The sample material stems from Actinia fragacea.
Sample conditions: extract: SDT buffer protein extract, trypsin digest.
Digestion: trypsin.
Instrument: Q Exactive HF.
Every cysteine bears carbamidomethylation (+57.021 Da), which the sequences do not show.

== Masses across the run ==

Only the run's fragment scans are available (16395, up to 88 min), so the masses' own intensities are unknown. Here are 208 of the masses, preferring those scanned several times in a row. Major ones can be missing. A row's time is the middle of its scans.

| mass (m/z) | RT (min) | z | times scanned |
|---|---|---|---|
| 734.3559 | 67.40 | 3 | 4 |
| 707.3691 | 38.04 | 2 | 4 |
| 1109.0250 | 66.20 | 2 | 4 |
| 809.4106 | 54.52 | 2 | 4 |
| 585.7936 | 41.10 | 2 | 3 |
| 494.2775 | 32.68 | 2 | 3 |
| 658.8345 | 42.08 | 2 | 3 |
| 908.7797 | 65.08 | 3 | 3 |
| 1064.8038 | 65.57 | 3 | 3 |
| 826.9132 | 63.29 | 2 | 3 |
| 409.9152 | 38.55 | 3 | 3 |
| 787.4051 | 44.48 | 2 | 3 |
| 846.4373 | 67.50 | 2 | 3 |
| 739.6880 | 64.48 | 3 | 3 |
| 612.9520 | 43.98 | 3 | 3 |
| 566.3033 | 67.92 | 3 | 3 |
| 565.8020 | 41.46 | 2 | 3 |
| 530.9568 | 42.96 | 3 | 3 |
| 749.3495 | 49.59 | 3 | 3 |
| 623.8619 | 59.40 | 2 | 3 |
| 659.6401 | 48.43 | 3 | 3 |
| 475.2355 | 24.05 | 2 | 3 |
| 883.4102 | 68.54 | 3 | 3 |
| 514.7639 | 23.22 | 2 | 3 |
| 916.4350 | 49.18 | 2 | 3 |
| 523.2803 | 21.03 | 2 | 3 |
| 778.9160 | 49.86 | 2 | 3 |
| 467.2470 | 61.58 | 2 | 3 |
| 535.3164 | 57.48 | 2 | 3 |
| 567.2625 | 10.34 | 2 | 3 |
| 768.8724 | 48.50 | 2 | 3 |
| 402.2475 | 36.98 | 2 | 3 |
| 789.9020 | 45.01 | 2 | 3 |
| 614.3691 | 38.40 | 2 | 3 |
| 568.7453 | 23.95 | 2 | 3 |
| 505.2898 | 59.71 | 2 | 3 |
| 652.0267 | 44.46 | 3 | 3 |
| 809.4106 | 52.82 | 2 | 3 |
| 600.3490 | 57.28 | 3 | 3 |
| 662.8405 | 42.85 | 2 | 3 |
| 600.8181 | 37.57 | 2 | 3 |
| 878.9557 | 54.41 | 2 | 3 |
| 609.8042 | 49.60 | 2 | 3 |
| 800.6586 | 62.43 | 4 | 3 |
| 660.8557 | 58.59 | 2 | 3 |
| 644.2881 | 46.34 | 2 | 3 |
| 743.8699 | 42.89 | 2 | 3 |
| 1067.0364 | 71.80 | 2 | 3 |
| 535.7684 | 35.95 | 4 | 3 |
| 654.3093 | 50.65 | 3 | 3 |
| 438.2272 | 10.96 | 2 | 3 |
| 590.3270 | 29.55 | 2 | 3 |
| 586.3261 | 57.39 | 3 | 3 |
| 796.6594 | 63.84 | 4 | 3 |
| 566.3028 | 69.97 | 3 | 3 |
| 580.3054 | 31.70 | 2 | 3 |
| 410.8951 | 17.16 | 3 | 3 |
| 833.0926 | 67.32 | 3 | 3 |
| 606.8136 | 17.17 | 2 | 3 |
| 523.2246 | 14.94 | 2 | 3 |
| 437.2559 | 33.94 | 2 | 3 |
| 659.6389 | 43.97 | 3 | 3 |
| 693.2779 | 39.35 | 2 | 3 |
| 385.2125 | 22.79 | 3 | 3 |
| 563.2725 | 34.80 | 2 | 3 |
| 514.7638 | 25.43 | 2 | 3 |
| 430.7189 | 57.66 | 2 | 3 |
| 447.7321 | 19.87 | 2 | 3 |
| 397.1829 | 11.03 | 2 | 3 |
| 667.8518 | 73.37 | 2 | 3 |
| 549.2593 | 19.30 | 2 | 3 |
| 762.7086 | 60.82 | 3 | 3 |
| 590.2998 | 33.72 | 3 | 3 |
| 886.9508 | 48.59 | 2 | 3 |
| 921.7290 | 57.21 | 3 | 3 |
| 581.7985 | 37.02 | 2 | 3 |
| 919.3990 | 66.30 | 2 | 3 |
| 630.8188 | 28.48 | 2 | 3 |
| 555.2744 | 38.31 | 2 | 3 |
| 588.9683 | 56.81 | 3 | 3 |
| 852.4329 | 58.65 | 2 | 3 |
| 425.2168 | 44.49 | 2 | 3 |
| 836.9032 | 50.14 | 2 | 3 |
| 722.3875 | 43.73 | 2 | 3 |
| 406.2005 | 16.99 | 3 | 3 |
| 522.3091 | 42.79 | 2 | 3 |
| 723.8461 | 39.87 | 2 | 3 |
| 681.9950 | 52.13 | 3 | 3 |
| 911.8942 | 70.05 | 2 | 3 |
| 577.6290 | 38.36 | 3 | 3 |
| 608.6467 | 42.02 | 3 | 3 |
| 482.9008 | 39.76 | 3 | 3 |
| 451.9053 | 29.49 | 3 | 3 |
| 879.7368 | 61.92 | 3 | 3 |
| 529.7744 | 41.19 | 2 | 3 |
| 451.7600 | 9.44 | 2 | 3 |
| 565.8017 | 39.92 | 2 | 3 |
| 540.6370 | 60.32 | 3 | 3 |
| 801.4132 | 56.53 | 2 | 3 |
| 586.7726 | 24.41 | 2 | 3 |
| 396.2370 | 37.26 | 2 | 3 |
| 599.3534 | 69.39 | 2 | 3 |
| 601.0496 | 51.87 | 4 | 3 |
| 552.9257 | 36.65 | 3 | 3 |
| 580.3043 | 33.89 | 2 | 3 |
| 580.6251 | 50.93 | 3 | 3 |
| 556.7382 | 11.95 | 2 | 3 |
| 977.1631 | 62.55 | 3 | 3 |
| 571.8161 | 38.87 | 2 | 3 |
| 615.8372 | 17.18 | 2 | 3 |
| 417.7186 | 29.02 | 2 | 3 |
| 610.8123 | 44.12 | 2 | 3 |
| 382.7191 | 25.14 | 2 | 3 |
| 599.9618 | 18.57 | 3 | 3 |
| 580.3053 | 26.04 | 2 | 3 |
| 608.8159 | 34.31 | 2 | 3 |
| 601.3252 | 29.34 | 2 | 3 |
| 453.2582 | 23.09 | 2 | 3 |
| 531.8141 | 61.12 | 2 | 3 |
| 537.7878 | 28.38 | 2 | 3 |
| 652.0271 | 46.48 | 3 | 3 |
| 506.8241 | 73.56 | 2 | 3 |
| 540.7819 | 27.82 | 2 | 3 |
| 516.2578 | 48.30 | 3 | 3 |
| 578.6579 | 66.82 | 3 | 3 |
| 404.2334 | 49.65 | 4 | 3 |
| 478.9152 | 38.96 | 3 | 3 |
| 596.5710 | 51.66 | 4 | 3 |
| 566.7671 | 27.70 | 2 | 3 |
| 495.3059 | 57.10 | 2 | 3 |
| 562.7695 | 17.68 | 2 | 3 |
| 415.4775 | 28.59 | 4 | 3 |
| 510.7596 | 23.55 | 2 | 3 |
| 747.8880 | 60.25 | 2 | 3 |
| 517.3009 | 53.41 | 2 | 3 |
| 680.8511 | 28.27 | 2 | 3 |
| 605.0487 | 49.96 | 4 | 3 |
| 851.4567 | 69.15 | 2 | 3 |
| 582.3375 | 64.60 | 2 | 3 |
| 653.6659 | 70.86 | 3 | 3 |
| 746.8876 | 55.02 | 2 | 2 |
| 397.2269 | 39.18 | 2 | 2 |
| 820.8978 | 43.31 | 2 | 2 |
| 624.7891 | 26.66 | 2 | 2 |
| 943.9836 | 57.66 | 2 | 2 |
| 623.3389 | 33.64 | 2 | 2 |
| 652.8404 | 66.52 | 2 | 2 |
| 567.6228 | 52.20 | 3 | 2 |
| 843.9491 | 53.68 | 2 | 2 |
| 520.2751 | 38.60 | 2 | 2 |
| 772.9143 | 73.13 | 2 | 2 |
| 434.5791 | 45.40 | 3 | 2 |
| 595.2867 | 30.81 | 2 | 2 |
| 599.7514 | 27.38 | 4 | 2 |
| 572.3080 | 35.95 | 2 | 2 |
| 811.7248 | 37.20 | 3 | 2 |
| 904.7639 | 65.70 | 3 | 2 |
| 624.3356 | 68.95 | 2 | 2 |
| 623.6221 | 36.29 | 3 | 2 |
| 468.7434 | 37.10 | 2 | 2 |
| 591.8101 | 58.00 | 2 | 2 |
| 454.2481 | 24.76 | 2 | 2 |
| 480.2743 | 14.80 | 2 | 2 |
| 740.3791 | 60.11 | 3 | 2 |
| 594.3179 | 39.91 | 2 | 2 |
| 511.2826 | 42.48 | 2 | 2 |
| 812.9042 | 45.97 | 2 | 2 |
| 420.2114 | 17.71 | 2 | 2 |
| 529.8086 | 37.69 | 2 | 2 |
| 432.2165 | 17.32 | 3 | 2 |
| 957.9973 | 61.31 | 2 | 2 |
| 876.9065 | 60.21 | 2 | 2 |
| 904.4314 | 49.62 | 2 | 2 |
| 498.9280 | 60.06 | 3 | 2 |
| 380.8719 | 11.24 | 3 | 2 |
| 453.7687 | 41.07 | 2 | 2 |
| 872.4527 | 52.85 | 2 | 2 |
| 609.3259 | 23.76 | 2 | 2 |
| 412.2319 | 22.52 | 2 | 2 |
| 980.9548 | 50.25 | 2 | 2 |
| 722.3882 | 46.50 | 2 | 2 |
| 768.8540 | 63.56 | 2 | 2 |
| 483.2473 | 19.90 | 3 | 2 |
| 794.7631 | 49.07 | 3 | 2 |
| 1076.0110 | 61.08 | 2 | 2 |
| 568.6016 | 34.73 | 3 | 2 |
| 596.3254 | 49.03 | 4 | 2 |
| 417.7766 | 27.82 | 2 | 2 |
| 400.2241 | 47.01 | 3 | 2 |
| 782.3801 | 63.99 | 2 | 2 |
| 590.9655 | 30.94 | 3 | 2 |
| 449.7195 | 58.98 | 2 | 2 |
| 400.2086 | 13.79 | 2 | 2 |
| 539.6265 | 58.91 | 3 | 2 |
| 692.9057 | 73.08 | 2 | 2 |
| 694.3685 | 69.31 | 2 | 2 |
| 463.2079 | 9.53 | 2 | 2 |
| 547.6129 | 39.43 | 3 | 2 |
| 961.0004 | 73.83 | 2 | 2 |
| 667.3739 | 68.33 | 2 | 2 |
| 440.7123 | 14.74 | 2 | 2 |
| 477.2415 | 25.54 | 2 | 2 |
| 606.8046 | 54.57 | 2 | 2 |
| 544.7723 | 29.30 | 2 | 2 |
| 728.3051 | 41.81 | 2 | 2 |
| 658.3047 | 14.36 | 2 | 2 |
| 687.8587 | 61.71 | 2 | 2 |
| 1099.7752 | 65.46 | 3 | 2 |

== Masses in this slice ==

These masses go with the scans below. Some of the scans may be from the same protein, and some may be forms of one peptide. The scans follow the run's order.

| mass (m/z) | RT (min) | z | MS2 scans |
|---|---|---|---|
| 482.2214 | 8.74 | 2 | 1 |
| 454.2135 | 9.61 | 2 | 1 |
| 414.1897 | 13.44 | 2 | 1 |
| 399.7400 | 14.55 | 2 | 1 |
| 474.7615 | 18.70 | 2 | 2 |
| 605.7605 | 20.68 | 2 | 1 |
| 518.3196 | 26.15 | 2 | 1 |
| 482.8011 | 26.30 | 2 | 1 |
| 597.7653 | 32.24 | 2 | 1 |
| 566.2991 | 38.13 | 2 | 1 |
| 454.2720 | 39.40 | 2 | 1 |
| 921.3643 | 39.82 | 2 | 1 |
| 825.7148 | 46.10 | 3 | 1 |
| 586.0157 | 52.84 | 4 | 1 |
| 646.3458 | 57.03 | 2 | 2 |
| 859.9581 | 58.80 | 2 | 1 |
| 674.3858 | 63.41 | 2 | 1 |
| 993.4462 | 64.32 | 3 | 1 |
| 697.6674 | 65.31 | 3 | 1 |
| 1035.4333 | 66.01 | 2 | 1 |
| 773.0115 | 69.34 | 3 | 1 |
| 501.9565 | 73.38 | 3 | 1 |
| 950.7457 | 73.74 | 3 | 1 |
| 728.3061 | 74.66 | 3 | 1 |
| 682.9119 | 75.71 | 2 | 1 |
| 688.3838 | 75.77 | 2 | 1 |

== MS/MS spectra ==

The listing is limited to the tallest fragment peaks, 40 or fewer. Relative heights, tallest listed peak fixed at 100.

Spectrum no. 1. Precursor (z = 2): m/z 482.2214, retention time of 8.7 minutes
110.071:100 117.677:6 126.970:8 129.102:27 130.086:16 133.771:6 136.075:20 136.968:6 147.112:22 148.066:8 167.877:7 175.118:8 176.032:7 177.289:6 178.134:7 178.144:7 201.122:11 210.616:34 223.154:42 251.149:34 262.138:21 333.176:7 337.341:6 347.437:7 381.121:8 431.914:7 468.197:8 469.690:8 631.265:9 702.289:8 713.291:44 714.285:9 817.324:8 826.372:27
Fragment ions: y1 +K at 147.112; y2 +D at 262.138; y3 +A at 333.176; y6 +GCY at 713.291; y7 +L at 826.372; b2 +HL at 251.149; b4 +GC at 468.197; b5 +Y at 631.265; b7 +AD at 817.324; y1-H2O at 129.102; y1-NH3 at 130.086; a2 at 223.154; int. GCY at 381.121; imm H at 110.071; imm Y at 136.075
Rank 1: HLGCYADK (0.99)

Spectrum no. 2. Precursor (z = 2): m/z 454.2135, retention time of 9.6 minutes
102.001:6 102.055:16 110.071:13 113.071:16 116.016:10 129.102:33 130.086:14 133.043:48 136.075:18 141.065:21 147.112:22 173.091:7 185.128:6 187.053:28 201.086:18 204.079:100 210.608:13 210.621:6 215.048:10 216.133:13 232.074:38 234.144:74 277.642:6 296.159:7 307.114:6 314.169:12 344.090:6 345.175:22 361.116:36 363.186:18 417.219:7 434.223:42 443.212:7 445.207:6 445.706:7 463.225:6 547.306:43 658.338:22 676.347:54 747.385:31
Fragment ions: y1 +K at 147.112; y2 +S at 234.144; y3 +E at 363.186; y4 +A at 434.223; y5 +L at 547.306; y6 +E at 676.347; y7 +A at 747.385; b2 +CA at 232.074; b3 +E at 361.116; y1-H2O at 129.102; y1-NH3 at 130.086; y2-H2O at 216.133; y3-H2O at 345.175; y6-H2O at 658.338; a1 at 133.043; a2 at 204.079; prec-H2O²⁺ at 445.207; int. AE-CO at 173.091; int. LA at 185.128; int. AE at 201.086; int. AEL-H2O at 296.159; int. AEL at 314.169; int. ELAE at 443.212; imm E at 102.055
Rank 1: CAELAESK (0.99)

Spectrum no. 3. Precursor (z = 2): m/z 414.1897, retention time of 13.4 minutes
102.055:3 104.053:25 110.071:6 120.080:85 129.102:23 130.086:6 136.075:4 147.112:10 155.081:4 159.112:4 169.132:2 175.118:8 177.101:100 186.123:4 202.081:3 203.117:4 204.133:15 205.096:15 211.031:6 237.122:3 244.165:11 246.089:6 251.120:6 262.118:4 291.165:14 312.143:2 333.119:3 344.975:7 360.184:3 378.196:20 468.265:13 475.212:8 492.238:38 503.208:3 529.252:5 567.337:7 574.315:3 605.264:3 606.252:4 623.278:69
Fragment ions: y1 +K at 147.112; y2 +G at 204.133; y3 +S at 291.165; y4 +S at 378.196; y5 +N at 492.238; y6 +M at 623.278; y6²⁺ at 312.143; b2 +GF at 205.096; y1-H2O at 129.102; y1-NH3 at 130.086; y2-H2O at 186.123; y4-H2O at 360.184; y5-NH3 at 475.212; y6-H2O at 605.264; y6-NH3 at 606.252; a2 at 177.101; int. NS at 202.081; int. MN at 246.089; int. MNS at 333.119; imm M at 104.053; imm F at 120.080
Rank 1: GFMNSSGK (0.99)

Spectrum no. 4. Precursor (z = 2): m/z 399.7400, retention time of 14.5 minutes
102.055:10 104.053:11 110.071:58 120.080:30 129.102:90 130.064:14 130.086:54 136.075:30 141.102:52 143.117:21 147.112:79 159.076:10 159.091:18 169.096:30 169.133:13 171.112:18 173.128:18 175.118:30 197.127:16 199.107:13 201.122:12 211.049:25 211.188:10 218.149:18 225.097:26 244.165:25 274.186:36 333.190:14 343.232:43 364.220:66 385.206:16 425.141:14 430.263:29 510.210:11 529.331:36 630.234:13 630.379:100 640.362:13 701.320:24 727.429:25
Fragment ions: y1 +K at 147.112; y3 +PV at 343.232; y4 +S at 430.263; y5 +V at 529.331; y6 +T at 630.379; y7 +P at 727.429; y7²⁺ at 364.220; b2 +AP at 169.096; y1-H2O at 129.102; y1-NH3 at 130.086; a2 at 141.102; int. PV-CO at 169.133; int. PT-CO at 171.112; int. TV-CO at 173.128; int. PV at 197.127; int. PT at 199.107; int. TV at 201.122; int. PTVS at 385.206
Rank 1: APTVSPVK (0.99)

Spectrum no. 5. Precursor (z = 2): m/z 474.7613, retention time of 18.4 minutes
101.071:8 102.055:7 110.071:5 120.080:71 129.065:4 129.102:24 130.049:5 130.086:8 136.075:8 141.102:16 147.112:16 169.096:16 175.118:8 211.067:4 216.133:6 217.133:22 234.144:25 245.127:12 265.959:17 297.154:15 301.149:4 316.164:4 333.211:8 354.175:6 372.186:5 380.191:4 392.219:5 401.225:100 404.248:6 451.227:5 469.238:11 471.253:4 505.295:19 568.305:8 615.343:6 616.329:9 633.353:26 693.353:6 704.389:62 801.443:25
Fragment ions: y1 +K at 147.112; y2 +S at 234.144; y3 +V at 333.211; y4 +A at 404.248; y5 +T at 505.295; y6 +Q at 633.353; y7 +A at 704.389; y8 +P at 801.443; y8²⁺ at 401.225; b2 +FP at 245.127; b3 +A at 316.164; y1-H2O at 129.102; y1-NH3 at 130.086; y2-H2O at 216.133; y6-H2O at 615.343; y6-NH3 at 616.329; y8-H2O²⁺ at 392.219; a2 at 217.133; int. PA-CO at 141.102; int. PA at 169.096; int. PAQ at 297.154; int. AQT at 301.149; int. AQTA at 372.186; int. PAQTA at 469.238; int. PAQTAV at 568.305; imm Q at 101.071; imm F at 120.080
Rank 1: FPAQTAVSK (0.99)

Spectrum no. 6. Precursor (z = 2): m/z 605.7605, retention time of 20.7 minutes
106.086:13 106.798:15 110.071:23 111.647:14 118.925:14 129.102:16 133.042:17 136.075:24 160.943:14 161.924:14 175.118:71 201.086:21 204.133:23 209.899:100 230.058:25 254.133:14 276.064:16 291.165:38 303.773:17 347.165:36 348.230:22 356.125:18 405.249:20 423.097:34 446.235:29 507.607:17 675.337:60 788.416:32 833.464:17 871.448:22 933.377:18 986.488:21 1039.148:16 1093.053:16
Fragment ions: y1 +R at 175.118; y3 +GD at 347.165; y4 +V at 446.235; y6 +TQ at 675.337; y7 +L at 788.416; b2 +CD at 276.064; b3 +M[Oxidation] at 423.097; y9-CH4SO at 986.488; a1 at 133.042
Rank 1: CDM[Oxidation]LTQVGDR (0.99)

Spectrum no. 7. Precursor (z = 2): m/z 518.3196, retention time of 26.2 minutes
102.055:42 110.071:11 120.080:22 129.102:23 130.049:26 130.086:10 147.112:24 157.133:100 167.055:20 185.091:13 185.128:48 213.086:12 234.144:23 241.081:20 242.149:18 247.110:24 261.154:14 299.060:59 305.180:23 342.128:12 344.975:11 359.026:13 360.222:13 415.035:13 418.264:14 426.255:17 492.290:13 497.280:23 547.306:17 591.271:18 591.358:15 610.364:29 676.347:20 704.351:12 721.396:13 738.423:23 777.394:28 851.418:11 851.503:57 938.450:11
Fragment ions: y1 +K at 147.112; y2 +N at 261.154; y3 +V at 360.222; y4 +H at 497.280; y5 +I at 610.364; y6 +Q at 738.423; y7 +L at 851.503; y7²⁺ at 426.255; b2 +AI at 185.128; y1-H2O at 129.102; y1-NH3 at 130.086; y6-NH3 at 721.396; a2 at 157.133; int. LQ at 242.149; int. LQIH at 492.290; imm H at 110.071
Rank 1: AILQIHVNK (0.99)
Apparently also in the isolation window: VSFLSNNEK (2+, m/z 519.27): y5 at 591.271; y6 at 704.351; y7 at 851.418; y8 at 938.450

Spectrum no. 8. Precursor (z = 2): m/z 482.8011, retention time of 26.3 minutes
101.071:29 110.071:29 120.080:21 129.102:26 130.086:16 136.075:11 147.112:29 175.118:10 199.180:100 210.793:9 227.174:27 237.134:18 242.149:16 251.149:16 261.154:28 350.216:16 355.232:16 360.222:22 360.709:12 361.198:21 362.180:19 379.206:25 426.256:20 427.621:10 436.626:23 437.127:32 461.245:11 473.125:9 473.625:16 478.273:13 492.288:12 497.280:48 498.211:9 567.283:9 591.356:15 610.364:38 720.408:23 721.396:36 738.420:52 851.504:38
Compared with scan 7, this peptide measures about 71.04 Da lighter. Shared peaks include that scan's y1, y2, y3, y4, y5, y6, y7 and y7²⁺.
Fragment ions: y1 +K at 147.112; y2 +N at 261.154; y3 +V at 360.222; y4 +H at 497.280; y5 +I at 610.364; y6 +Q at 738.420; y7 +L at 851.504; y7²⁺ at 426.256; b2 +IL at 227.174; b3 +Q at 355.232; y1-H2O at 129.102; y1-NH3 at 130.086; y6-NH3 at 721.396; y6-NH3²⁺ at 361.198; a2 at 199.180; int. HV at 237.134; int. LQ at 242.149; int. IH at 251.149; int. IHV at 350.216; int. QIH at 379.206; int. QIHV at 478.273; int. LQIH at 492.288; imm Q at 101.071; imm H at 110.071
Rank 1: ILQIHVNK (0.99)

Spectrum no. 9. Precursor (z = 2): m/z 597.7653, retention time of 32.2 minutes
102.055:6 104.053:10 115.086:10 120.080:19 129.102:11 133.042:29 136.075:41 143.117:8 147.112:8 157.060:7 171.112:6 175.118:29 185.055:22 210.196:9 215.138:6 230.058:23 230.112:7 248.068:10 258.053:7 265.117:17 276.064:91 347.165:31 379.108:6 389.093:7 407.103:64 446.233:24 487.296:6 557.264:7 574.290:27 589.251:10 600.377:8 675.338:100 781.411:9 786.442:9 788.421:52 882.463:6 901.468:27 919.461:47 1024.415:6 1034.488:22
Against scan 6, the neutral mass is about 15.99 Da lighter. Shared peaks include that scan's b2, y1, y3, y4, y6 and y7. Moved by the same mass: scan 6's b3 to 407.103.
Fragment ions: y1 +R at 175.118; y3 +GD at 347.165; y4 +V at 446.233; y5 +Q at 574.290; y6 +T at 675.338; y7 +L at 788.421; y8 +M at 919.461; y9 +D at 1034.488; b2 +CD at 276.064; b3 +M at 407.103; y5-NH3 at 557.264; b2-H2O at 258.053; b3-H2O at 389.093; a1 at 133.042; a2 at 248.068; a3 at 379.108; prec-NH3²⁺ at 589.251; int. LT at 215.138; int. TQ at 230.112; imm M at 104.053
Rank 1: CDMLTQVGDR (0.99)

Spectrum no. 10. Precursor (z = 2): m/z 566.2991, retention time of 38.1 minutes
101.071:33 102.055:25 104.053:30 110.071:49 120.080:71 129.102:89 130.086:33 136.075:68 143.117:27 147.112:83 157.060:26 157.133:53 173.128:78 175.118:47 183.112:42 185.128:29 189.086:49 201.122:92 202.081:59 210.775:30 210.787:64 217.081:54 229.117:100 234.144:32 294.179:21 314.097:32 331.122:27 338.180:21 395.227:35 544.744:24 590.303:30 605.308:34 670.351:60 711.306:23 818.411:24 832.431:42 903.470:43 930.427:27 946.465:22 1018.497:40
Fragment ions: y1 +K at 147.112; y2 +S at 234.144; y5 +EEL at 605.308; y7 +NI at 832.431; y8 +A at 903.470; y9 +D at 1018.497; b2 +LD at 229.117; y1-H2O at 129.102; y1-NH3 at 130.086; a2 at 201.122; imm E at 102.055
Rank 1: LDANIEELSK (0.99)

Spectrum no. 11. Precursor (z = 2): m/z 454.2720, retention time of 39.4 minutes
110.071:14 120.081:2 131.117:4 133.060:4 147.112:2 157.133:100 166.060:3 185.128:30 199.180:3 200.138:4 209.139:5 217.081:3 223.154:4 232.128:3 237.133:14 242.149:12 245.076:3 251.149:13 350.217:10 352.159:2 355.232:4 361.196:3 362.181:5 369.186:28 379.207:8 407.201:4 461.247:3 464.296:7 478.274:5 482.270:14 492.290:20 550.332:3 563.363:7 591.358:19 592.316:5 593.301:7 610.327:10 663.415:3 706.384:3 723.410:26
Relative to scan 7, the neutral mass is about 128.10 Da lighter. The peaks in common include that scan's b2. Shifted by that mass: scan 7's y2 to 133.060 (y1 here), y3 to 232.128 (y2 here), y4 to 369.186 (y3 here), y5 to 482.270 (y4 here), y6 to 610.327 (y5 here).
Fragment ions: y1 +N at 133.060; y2 +V at 232.128; y3 +H at 369.186; y4 +I at 482.270; y5 +Q at 610.327; y6 +L at 723.410; b2 +AI at 185.128; y3-NH3 at 352.159; y5-NH3 at 593.301; y6-NH3 at 706.384; a2 at 157.133; int. HV-CO at 209.139; int. IH-CO at 223.154; int. HV at 237.133; int. LQ at 242.149; int. IH at 251.149; int. IHV at 350.217; int. ILQ at 355.232; int. QIH at 379.207; int. QIHV at 478.274; int. LQIH at 492.290; imm H at 110.071
Rank 1: AILQIHVN (0.99)

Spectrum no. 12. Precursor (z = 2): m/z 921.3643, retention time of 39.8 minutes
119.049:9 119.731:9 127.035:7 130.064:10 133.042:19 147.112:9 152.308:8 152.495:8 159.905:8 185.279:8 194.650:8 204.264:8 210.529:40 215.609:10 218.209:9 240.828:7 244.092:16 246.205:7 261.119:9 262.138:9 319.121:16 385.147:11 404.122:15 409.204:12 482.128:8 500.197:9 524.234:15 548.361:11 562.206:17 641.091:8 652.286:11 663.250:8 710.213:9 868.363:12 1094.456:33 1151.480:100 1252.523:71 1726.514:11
Fragment ions: y1 +K at 147.112; y2 +D at 262.138; y3 +F at 409.204; y4 +D at 524.234; y5 +Q at 652.286; y7 +SE at 868.363; y9 +PE at 1094.456; y10 +G at 1151.480; y11 +T at 1252.523; b3 +GGE at 244.092; b4 +C at 404.122; imm C(cam) at 133.042
Rank 1: GGECWTGPESEQDFDK (0.99)

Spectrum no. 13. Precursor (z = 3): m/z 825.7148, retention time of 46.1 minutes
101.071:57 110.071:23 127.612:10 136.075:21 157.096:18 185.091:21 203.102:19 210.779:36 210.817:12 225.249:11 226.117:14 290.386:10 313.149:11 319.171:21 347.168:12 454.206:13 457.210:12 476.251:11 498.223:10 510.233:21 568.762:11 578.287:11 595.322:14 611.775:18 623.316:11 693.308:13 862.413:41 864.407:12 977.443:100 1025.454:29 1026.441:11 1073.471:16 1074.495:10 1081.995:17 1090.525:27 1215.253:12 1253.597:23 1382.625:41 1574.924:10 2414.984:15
Fragment ions: y3 +GSR at 319.171; y8 at 862.413; y9 +N[Deamidated] at 977.443; y10 +I at 1090.525; y11 +Y at 1253.597; y12 +E at 1382.625; y18²⁺ at 1025.454; y19²⁺ +I at 1081.995; b2 +SP at 185.091; b3 +Q at 313.149; b11²⁺ at 611.775; b12²⁺ +Y at 693.308; a2 at 157.096; int. PQ at 226.117; imm Q at 101.071; imm H at 110.071; imm Y at 136.075
Rank 1: SPQICVGDHVEYIN[Deamidated]GQCVVGSR (0.90)

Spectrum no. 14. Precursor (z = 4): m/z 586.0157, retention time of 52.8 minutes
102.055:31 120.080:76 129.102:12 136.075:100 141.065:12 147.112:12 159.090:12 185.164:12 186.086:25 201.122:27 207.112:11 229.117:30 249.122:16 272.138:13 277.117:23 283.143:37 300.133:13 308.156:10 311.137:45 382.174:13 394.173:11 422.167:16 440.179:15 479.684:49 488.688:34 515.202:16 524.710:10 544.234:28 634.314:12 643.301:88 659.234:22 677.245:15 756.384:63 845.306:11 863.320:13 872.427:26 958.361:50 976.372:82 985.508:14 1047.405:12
Fragment ions: no ion series assigned
Rank 1: unidentified

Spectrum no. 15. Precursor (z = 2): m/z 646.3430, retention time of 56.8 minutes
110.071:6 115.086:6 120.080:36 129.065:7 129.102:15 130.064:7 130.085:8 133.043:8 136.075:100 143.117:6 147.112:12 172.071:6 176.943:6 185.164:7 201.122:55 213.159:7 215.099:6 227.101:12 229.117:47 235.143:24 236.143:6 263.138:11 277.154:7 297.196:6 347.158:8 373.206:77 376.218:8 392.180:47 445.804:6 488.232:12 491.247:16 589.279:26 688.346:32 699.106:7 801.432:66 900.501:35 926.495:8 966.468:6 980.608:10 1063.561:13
Fragment ions: y1 +K at 147.112; y3 +PE at 373.206; y4 +D at 488.232; y5 +T at 589.279; y6 +V at 688.346; y7 +L at 801.432; y8 +V at 900.501; y9 +Y at 1063.561; b2 +DL at 229.117; b3 +Y at 392.180; b4 +V at 491.247; y1-H2O at 129.102; y1-NH3 at 130.085; a2 at 201.122; int. VL-CO at 185.164; int. VL at 213.159; int. PE at 227.101; int. YV-CO at 235.143; int. YV at 263.138; int. LY at 277.154; int. LYV at 376.218; imm Y at 136.075
Rank 1: DLYVLVTDPEK (0.99)

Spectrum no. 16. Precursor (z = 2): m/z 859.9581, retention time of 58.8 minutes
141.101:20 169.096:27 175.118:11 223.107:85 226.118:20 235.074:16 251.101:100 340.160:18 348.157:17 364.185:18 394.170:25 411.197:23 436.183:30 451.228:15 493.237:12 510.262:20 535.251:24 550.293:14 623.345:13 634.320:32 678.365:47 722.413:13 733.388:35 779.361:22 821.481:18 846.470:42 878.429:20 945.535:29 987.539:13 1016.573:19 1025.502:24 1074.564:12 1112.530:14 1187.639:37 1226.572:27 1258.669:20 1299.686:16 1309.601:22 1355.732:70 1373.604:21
Fragment ions: y3 +CEK at 436.183; y4 +V at 535.251; y5 +V at 634.320; y6 +V at 733.388; y7 +I at 846.470; y8 +V at 945.535; y9 +A at 1016.573; y11 +GN at 1187.639; y12 +A at 1258.669; y13 +P at 1355.732; y13²⁺ at 678.365; b2 +SY at 251.101; b3 +L at 364.185; a2 at 223.107; int. PA-CO at 141.101; int. PA at 169.096; int. PAG at 226.118; int. PAGN at 340.160; int. PAGNA at 411.197; int. PAGNAV at 510.262
Rank 1: SYLPAGNAVIVVVCEK (0.99)

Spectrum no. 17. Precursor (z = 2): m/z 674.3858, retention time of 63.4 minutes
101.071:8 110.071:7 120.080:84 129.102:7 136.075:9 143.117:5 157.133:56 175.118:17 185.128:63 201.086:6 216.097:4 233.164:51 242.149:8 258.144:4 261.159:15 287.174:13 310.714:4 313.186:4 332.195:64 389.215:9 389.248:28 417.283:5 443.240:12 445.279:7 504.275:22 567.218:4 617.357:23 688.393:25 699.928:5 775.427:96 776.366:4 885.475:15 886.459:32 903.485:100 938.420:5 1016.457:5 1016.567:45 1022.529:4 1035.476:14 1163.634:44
Fragment ions: y1 +R at 175.118; y3 +TL at 389.248; y4 +D at 504.275; y5 +I at 617.357; y6 +A at 688.393; y7 +S at 775.427; y8 +Q at 903.485; y9 +I at 1016.567; y10 +F at 1163.634; b2 +AI at 185.128; b3 +F at 332.195; b4 +I at 445.279; y8-H2O at 885.475; y8-NH3 at 886.459; y8-H2O²⁺ at 443.240; a2 at 157.133; a4 at 417.283; int. QS at 216.097; int. IF-CO at 233.164; int. IQ at 242.149; int. IF at 261.159; int. FIQ at 389.215; imm Q at 101.071; imm F at 120.080
Rank 1: AIFIQSAIDTLR (0.99)

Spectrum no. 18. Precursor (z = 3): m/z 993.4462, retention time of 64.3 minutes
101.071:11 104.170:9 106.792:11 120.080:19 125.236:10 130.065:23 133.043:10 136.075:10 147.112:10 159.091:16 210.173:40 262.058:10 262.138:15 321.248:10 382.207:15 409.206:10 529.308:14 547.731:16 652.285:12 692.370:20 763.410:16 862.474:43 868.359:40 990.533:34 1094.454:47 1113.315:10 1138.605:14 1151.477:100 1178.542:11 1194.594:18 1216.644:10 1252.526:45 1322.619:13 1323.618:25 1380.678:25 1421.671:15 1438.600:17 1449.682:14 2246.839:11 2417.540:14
Compared with scan 12, this peptide measures about 1136.60 Da heavier. The peaks in common include that scan's y1, y2, y3, y5, y7, y9, y10 and y11. Moved by the same mass: scan 12's b3 to 1380.678 (b13 here).
Fragment ions: y1 +K at 147.112; y2 +D at 262.138; y3 +F at 409.206; y5 +QD at 652.285; y7 +SE at 868.359; y9 +PE at 1094.454; y9²⁺ at 547.731; y10 +G at 1151.477; y11 +T at 1252.526; y12 +W at 1438.600; b5 at 529.308; b6 +Y at 692.370; b7 +A at 763.410; b7²⁺ at 382.207; b8 +V at 862.474; b9 +Q at 990.533; b13 at 1380.678; imm Q at 101.071; imm F at 120.080; imm C(cam) at 133.043; imm Y at 136.075; imm W at 159.091
Rank 1: KGFPVYAVQFGGECWTGPESEQDFDK (0.99)

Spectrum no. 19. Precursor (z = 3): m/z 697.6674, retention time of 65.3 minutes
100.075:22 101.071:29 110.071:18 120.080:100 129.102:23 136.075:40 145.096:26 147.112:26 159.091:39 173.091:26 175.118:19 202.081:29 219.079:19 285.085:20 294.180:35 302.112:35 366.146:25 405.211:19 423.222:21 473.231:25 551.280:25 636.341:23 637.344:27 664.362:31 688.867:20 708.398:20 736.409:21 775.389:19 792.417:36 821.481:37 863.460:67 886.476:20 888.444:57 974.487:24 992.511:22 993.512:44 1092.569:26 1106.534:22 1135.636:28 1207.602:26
Fragment ions: y1 +K at 147.112; y2 +F at 294.180; y3 +E at 423.222; y4 +Q at 551.280; y5 +I at 664.362; y6 +Q at 792.417; y7 +A at 863.460; y9 +DQ at 1106.534; b2 +AT at 173.091; b5 +SNV at 473.231; y1-H2O at 129.102; y3-H2O at 405.211; y6-NH3 at 775.389; y8-NH3 at 974.487; a2 at 145.096; int. SN at 202.081; int. AM[Oxidation] at 219.079; int. FAM[Oxidation] at 366.146; imm Q at 101.071; imm F at 120.080
Rank 1: ATSNVFAM[Oxidation]FDQAQIQEFK (0.99)

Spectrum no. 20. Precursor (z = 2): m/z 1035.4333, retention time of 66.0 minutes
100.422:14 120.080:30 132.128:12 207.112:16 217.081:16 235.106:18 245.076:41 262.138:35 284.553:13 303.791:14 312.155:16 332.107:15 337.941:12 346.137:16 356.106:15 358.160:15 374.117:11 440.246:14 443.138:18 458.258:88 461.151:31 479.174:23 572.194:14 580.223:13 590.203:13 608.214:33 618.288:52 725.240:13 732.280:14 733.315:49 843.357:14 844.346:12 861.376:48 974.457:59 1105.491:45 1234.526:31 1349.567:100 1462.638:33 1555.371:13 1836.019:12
Fragment ions: y2 +DK at 262.138; y4 +PV at 458.258; y5 +C at 618.288; y6 +D at 733.315; y7 +Q at 861.376; y8 +L at 974.457; y9 +M at 1105.491; y10 +E at 1234.526; y11 +D at 1349.567; y12 +I at 1462.638; b2 +FS at 235.106; b4 +ED at 479.174; b5 +E at 608.214; y4-H2O at 440.246; y7-H2O at 843.357; y7-NH3 at 844.346; b3-H2O at 346.137; b5-H2O at 590.203; a2 at 207.112; a5 at 580.223; int. SE at 217.081; int. ED at 245.076; int. PVD at 312.155; int. SED at 332.107; int. EDE-H2O at 356.106; int. DEI at 358.160; int. EDE at 374.117; int. SEDE at 461.151; imm F at 120.080
Rank 1: FSEDEIDEMLQDCPVDK (0.99)

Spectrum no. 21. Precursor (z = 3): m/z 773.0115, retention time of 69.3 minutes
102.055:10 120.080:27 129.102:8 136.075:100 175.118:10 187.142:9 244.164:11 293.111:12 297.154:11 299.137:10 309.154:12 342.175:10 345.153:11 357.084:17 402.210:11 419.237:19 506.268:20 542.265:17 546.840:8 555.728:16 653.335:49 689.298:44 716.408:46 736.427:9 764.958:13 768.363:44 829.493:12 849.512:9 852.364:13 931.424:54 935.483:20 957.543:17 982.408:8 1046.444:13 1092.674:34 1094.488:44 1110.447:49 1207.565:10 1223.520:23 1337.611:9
Fragment ions: y1 +R at 175.118; y3 +PF at 419.237; y4 +S at 506.268; y5 +F at 653.335; y6 +D at 768.363; y7 +Y at 931.424; y8 +Y at 1094.488; y9 +L at 1207.565; b5 at 542.265; b6 +M[Oxidation] at 689.298; b6²⁺ at 345.153; b7 +Y at 852.364; b9 +EE at 1110.447; b9²⁺ at 555.728; b10 +L at 1223.520; y3-NH3 at 402.210; b9-CH4SO at 1046.444; int. YE at 293.111; imm E at 102.055; imm F at 120.080; imm Y at 136.075
Rank 1: RADQAM[Oxidation]YEELYYDFSPFR (0.99)

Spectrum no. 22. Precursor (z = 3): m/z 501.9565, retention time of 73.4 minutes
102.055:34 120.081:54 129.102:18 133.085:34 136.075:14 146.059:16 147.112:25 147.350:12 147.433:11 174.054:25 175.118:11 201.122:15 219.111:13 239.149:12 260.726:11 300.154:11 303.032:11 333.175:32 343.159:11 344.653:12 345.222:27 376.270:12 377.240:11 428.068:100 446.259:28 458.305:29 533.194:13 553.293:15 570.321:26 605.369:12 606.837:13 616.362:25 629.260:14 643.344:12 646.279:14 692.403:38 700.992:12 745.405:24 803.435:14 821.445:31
Fragment ions: y1 +R at 175.118; y3 +GI at 345.222; y4 +L at 458.305; y5 +F at 605.369; y6 +S at 692.403; y7 +E at 821.445; b5 at 570.321; y7-H2O at 803.435; b5-NH3 at 553.293; int. DNL at 343.159; imm E at 102.055; imm F at 120.081
Rank 1: KVDNLLESFLGIR (0.99)

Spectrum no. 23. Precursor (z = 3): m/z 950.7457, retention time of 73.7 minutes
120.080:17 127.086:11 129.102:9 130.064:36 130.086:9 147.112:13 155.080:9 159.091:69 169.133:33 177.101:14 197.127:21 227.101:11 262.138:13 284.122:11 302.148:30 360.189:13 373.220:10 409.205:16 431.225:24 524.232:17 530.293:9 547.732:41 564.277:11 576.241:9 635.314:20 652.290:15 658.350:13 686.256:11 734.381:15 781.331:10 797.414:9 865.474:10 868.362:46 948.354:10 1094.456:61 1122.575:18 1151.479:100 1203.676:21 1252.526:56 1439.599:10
Against scan 18, this peptide measures about 128.10 Da lighter. Shared peaks include that scan's y2, y3, y5, y7, y9, y9²⁺, y10 and y11. Shifted by that mass: scan 18's b6 to 564.277 (b5 here), b7 to 635.314 (b6 here), b8 to 734.381 (b7 here).
Fragment ions: y1 +K at 147.112; y2 +D at 262.138; y3 +F at 409.205; y4 +D at 524.232; y5 +Q at 652.290; y6 +E at 781.331; y7 +S at 868.362; y9 +PE at 1094.456; y9²⁺ at 547.732; y10 +G at 1151.479; y10²⁺ at 576.241; y11 +T at 1252.526; b3 +GFP at 302.148; b5 +VY at 564.277; b6 +A at 635.314; b7 +V at 734.381; y1-H2O at 129.102; y1-NH3 at 130.086; a2 at 177.101; int. GP-CO at 127.086; int. GP at 155.080; int. PV-CO at 169.133; int. PV at 197.127; int. PE at 227.101; int. GPE at 284.122; int. PVY at 360.189; int. PVYA at 431.225; int. PVYAV at 530.293; int. PVYAVQ at 658.350; int. PESEQD at 686.256; imm F at 120.080; imm W at 159.091
Rank 1: GFPVYAVQFGGECWTGPESEQDFDK (0.99)

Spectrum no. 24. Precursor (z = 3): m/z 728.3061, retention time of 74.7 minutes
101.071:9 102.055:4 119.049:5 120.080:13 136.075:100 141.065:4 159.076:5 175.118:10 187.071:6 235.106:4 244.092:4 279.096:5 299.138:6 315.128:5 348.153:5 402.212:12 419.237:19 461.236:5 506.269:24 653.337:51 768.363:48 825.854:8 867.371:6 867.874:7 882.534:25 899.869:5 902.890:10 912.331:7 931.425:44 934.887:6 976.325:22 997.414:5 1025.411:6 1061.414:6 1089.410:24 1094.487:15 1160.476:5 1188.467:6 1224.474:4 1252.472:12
Relative to scan 21, this peptide measures about 134.12 Da lighter. Recurring here: scan 21's y1, y3, y4, y5, y6, y7 and y8. Moved by the same mass: that scan's b9 to 976.325 (b8 here), b10 to 1089.410 (b9 here).
Fragment ions: y1 +R at 175.118; y3 +PF at 419.237; y4 +S at 506.269; y5 +F at 653.337; y6 +D at 768.363; y7 +Y at 931.425; y8 +Y at 1094.487; y12²⁺ at 825.854; y14²⁺ +AM[Oxidation] at 934.887; b2 +AD at 187.071; b3 +Q at 315.128; b8 at 976.325; b9 +L at 1089.410; b10 +Y at 1252.472; y3-NH3 at 402.212; y14-CH4SO²⁺ at 902.890; b8-CH4SO at 912.331; b9-CH4SO at 1025.411; b10-CH4SO at 1188.467; a2 at 159.076; a9 at 1061.414; a10 at 1224.474; int. FS at 235.106; int. DQ at 244.092; int. YD at 279.096; imm Q at 101.071; imm E at 102.055; imm F at 120.080; imm Y at 136.075
Rank 1: ADQAM[Oxidation]YEELYYDFSPFR + a sodium ion in place of a proton (+21.982 Da) (site open) (0.90)

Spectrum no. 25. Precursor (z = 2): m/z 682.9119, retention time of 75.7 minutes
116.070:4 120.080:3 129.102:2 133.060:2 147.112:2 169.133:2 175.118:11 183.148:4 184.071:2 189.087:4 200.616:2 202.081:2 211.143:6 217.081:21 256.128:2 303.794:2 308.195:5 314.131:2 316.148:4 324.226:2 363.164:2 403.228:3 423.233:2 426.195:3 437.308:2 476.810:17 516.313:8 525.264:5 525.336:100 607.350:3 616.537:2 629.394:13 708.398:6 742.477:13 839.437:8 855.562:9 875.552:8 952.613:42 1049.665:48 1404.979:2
Fragment ions: y1 +R at 175.118; y3 +LD at 403.228; y4 +I at 516.313; y5 +L at 629.394; y6 +L at 742.477; y7 +L at 855.562; y8 +P at 952.613; y8²⁺ at 476.810; y9 +P at 1049.665; y9²⁺ at 525.336; b2 +TD at 217.081; b3 +V at 316.148; a2 at 189.087; int. PL-CO at 183.148; int. PL at 211.143; int. PPL at 308.195; int. PLL at 324.226; int. PLLL at 437.308
Rank 1: TDVPPLLLILDR (0.99)

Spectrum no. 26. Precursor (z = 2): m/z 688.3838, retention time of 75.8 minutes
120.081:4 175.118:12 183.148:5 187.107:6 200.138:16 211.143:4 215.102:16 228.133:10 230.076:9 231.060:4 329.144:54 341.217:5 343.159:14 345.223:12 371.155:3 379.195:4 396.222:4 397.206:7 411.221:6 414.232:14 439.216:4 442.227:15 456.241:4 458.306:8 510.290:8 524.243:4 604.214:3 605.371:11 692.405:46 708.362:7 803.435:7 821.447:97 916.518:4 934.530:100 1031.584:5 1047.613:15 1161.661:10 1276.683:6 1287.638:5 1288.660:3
Relative to scan 22, this peptide measures about 128.09 Da lighter. Recurring here: that scan's y1, y3, y4, y5, y6 and y7. Shifted by that mass: that scan's b5 to 442.227 (b4 here).
Fragment ions: y1 +R at 175.118; y3 +GI at 345.223; y4 +L at 458.306; y5 +F at 605.371; y6 +S at 692.405; y7 +E at 821.447; y8 +L at 934.530; y9 +L at 1047.613; y10 +N at 1161.661; y11 +D at 1276.683; b2 +VD at 215.102; b3 +N at 329.144; b4 +L at 442.227; y7-H2O at 803.435; y8-H2O at 916.518; a2 at 187.107; a4 at 414.232; int. NL-CO at 200.138; int. NL at 228.133; int. DN at 230.076; int. NLL at 341.217; int. DNL at 343.159; int. DNLL at 456.241; imm F at 120.081
Rank 1: VDNLLESFLGIR (0.99)

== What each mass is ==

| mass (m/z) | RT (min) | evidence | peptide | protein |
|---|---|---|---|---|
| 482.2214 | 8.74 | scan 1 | HLGCYADK | Uncharacterized protein LOC116306860 (A0A6P8J081) |
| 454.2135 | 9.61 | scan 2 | CAELAESK | Uncharacterized protein LOC116306860 (A0A6P8J081) |
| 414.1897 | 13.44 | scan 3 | GFMNSSGK | DELTA-actitoxin-Afr1c (A0A515MEN7) |
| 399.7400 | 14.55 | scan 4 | APTVSPVK | Titin-like (A0A6P8ISM0) |
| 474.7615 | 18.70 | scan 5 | FPAQTAVSK | Uncharacterized protein LOC116306860 (A0A6P8J081) |
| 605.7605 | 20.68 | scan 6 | CDM[Oxidation]LTQVGDR | Myosin regulatory light polypeptide 9-like (A0A6P8ILE7) |
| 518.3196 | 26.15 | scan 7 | AILQIHVNK | DELTA-actitoxin-Afr1c (A0A515MEN7) |
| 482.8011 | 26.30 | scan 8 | ILQIHVNK | DELTA-actitoxin-Afr1c (A0A515MEN7) |
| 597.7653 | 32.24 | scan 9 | CDMLTQVGDR | Myosin regulatory light polypeptide 9-like (A0A6P8ILE7) |
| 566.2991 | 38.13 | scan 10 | LDANIEELSK | Sorting nexin-30-like (A0A6P8IBU1) |
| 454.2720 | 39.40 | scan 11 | AILQIHVN | DELTA-actitoxin-Afr1c (A0A515MEN7) |
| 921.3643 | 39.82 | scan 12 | GGECWTGPESEQDFDK | Uncharacterized protein LOC116306860 (A0A6P8J081) |
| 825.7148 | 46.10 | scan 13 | SPQICVGDHVEYIN[Deamidated]GQCVVGSR | PDZ domain-containing protein GIPC1-like (A0A6P8HKH9) |
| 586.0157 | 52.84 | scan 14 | unlabelled | - |
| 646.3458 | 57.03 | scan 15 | DLYVLVTDPEK | Sorting nexin-30-like (A0A6P8IBU1) |
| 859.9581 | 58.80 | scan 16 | SYLPAGNAVIVVVCEK | Probable aminopeptidase NPEPL1 (A0A6P8IY42) |
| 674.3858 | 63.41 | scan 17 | AIFIQSAIDTLR | Acidic mammalian chitinase-like (A0A6P8IZG9) |
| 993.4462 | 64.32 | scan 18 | KGFPVYAVQFGGECWTGPESEQDFDK | Uncharacterized protein LOC116306860 (A0A6P8J081) |
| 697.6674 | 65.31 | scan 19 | ATSNVFAM[Oxidation]FDQAQIQEFK | Myosin regulatory light polypeptide 9-like (A0A6P8ILE7) |
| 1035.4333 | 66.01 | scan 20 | FSEDEIDEMLQDCPVDK | Myosin regulatory light polypeptide 9-like (A0A6P8ILE7) |
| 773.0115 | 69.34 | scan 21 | RADQAM[Oxidation]YEELYYDFSPFR | DELTA-actitoxin-Afr1c (A0A515MEN7) |
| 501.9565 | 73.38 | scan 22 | KVDNLLESFLGIR | PDZ domain-containing protein GIPC1-like (A0A6P8HKH9) |
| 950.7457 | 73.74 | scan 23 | GFPVYAVQFGGECWTGPESEQDFDK | Uncharacterized protein LOC116306860 (A0A6P8J081) |
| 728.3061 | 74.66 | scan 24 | ADQAM[Oxidation]YEELYYDFSPFR plus a sodium ion in place of a proton (+21.982 Da), site not determined | DELTA-actitoxin-Afr1c (A0A515MEN7) |
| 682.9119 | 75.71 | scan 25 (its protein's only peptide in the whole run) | TDVPPLLLILDR | Vacuolar protein sorting-associated protein 45 (A0A6P8IIY3) (rests on one peptide) |
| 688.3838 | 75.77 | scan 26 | VDNLLESFLGIR | PDZ domain-containing protein GIPC1-like (A0A6P8HKH9) |

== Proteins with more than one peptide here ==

- Scans 1, 2, 5, 12, 18 and 23: 6 peptides of Uncharacterized protein LOC116306860 (LOC116306860, A0A6P8J081, Actinia tenebrosa). These scans cover residues 50-57, 81-88, 160-168 and 176-201 of its 232 residues.
- Scans 3, 7, 8, 11, 21 and 24: 6 peptides of DELTA-actitoxin-Afr1c (A0A515MEN7, Actinia fragacea). These scans cover residues 127-144 and 162-178 of its 179 residues.
- Scans 6, 9, 19 and 20: 3 peptides of Myosin regulatory light polypeptide 9-like (LOC116302469, A0A6P8ILE7, Actinia tenebrosa). These scans cover residues 17-34 and 124-150 of its 177 residues.
- Scans 10 and 15: 2 peptides of Sorting nexin-30-like (LOC116300180, A0A6P8IBU1, Actinia tenebrosa). These scans cover residues 76-86 and 383-392 of its 468 residues.
- Scans 13, 22 and 26: 3 peptides of PDZ domain-containing protein GIPC1-like (LOC116293059, A0A6P8HKH9, Actinia tenebrosa). These scans cover residues 221-242 and 325-337 of its 391 residues.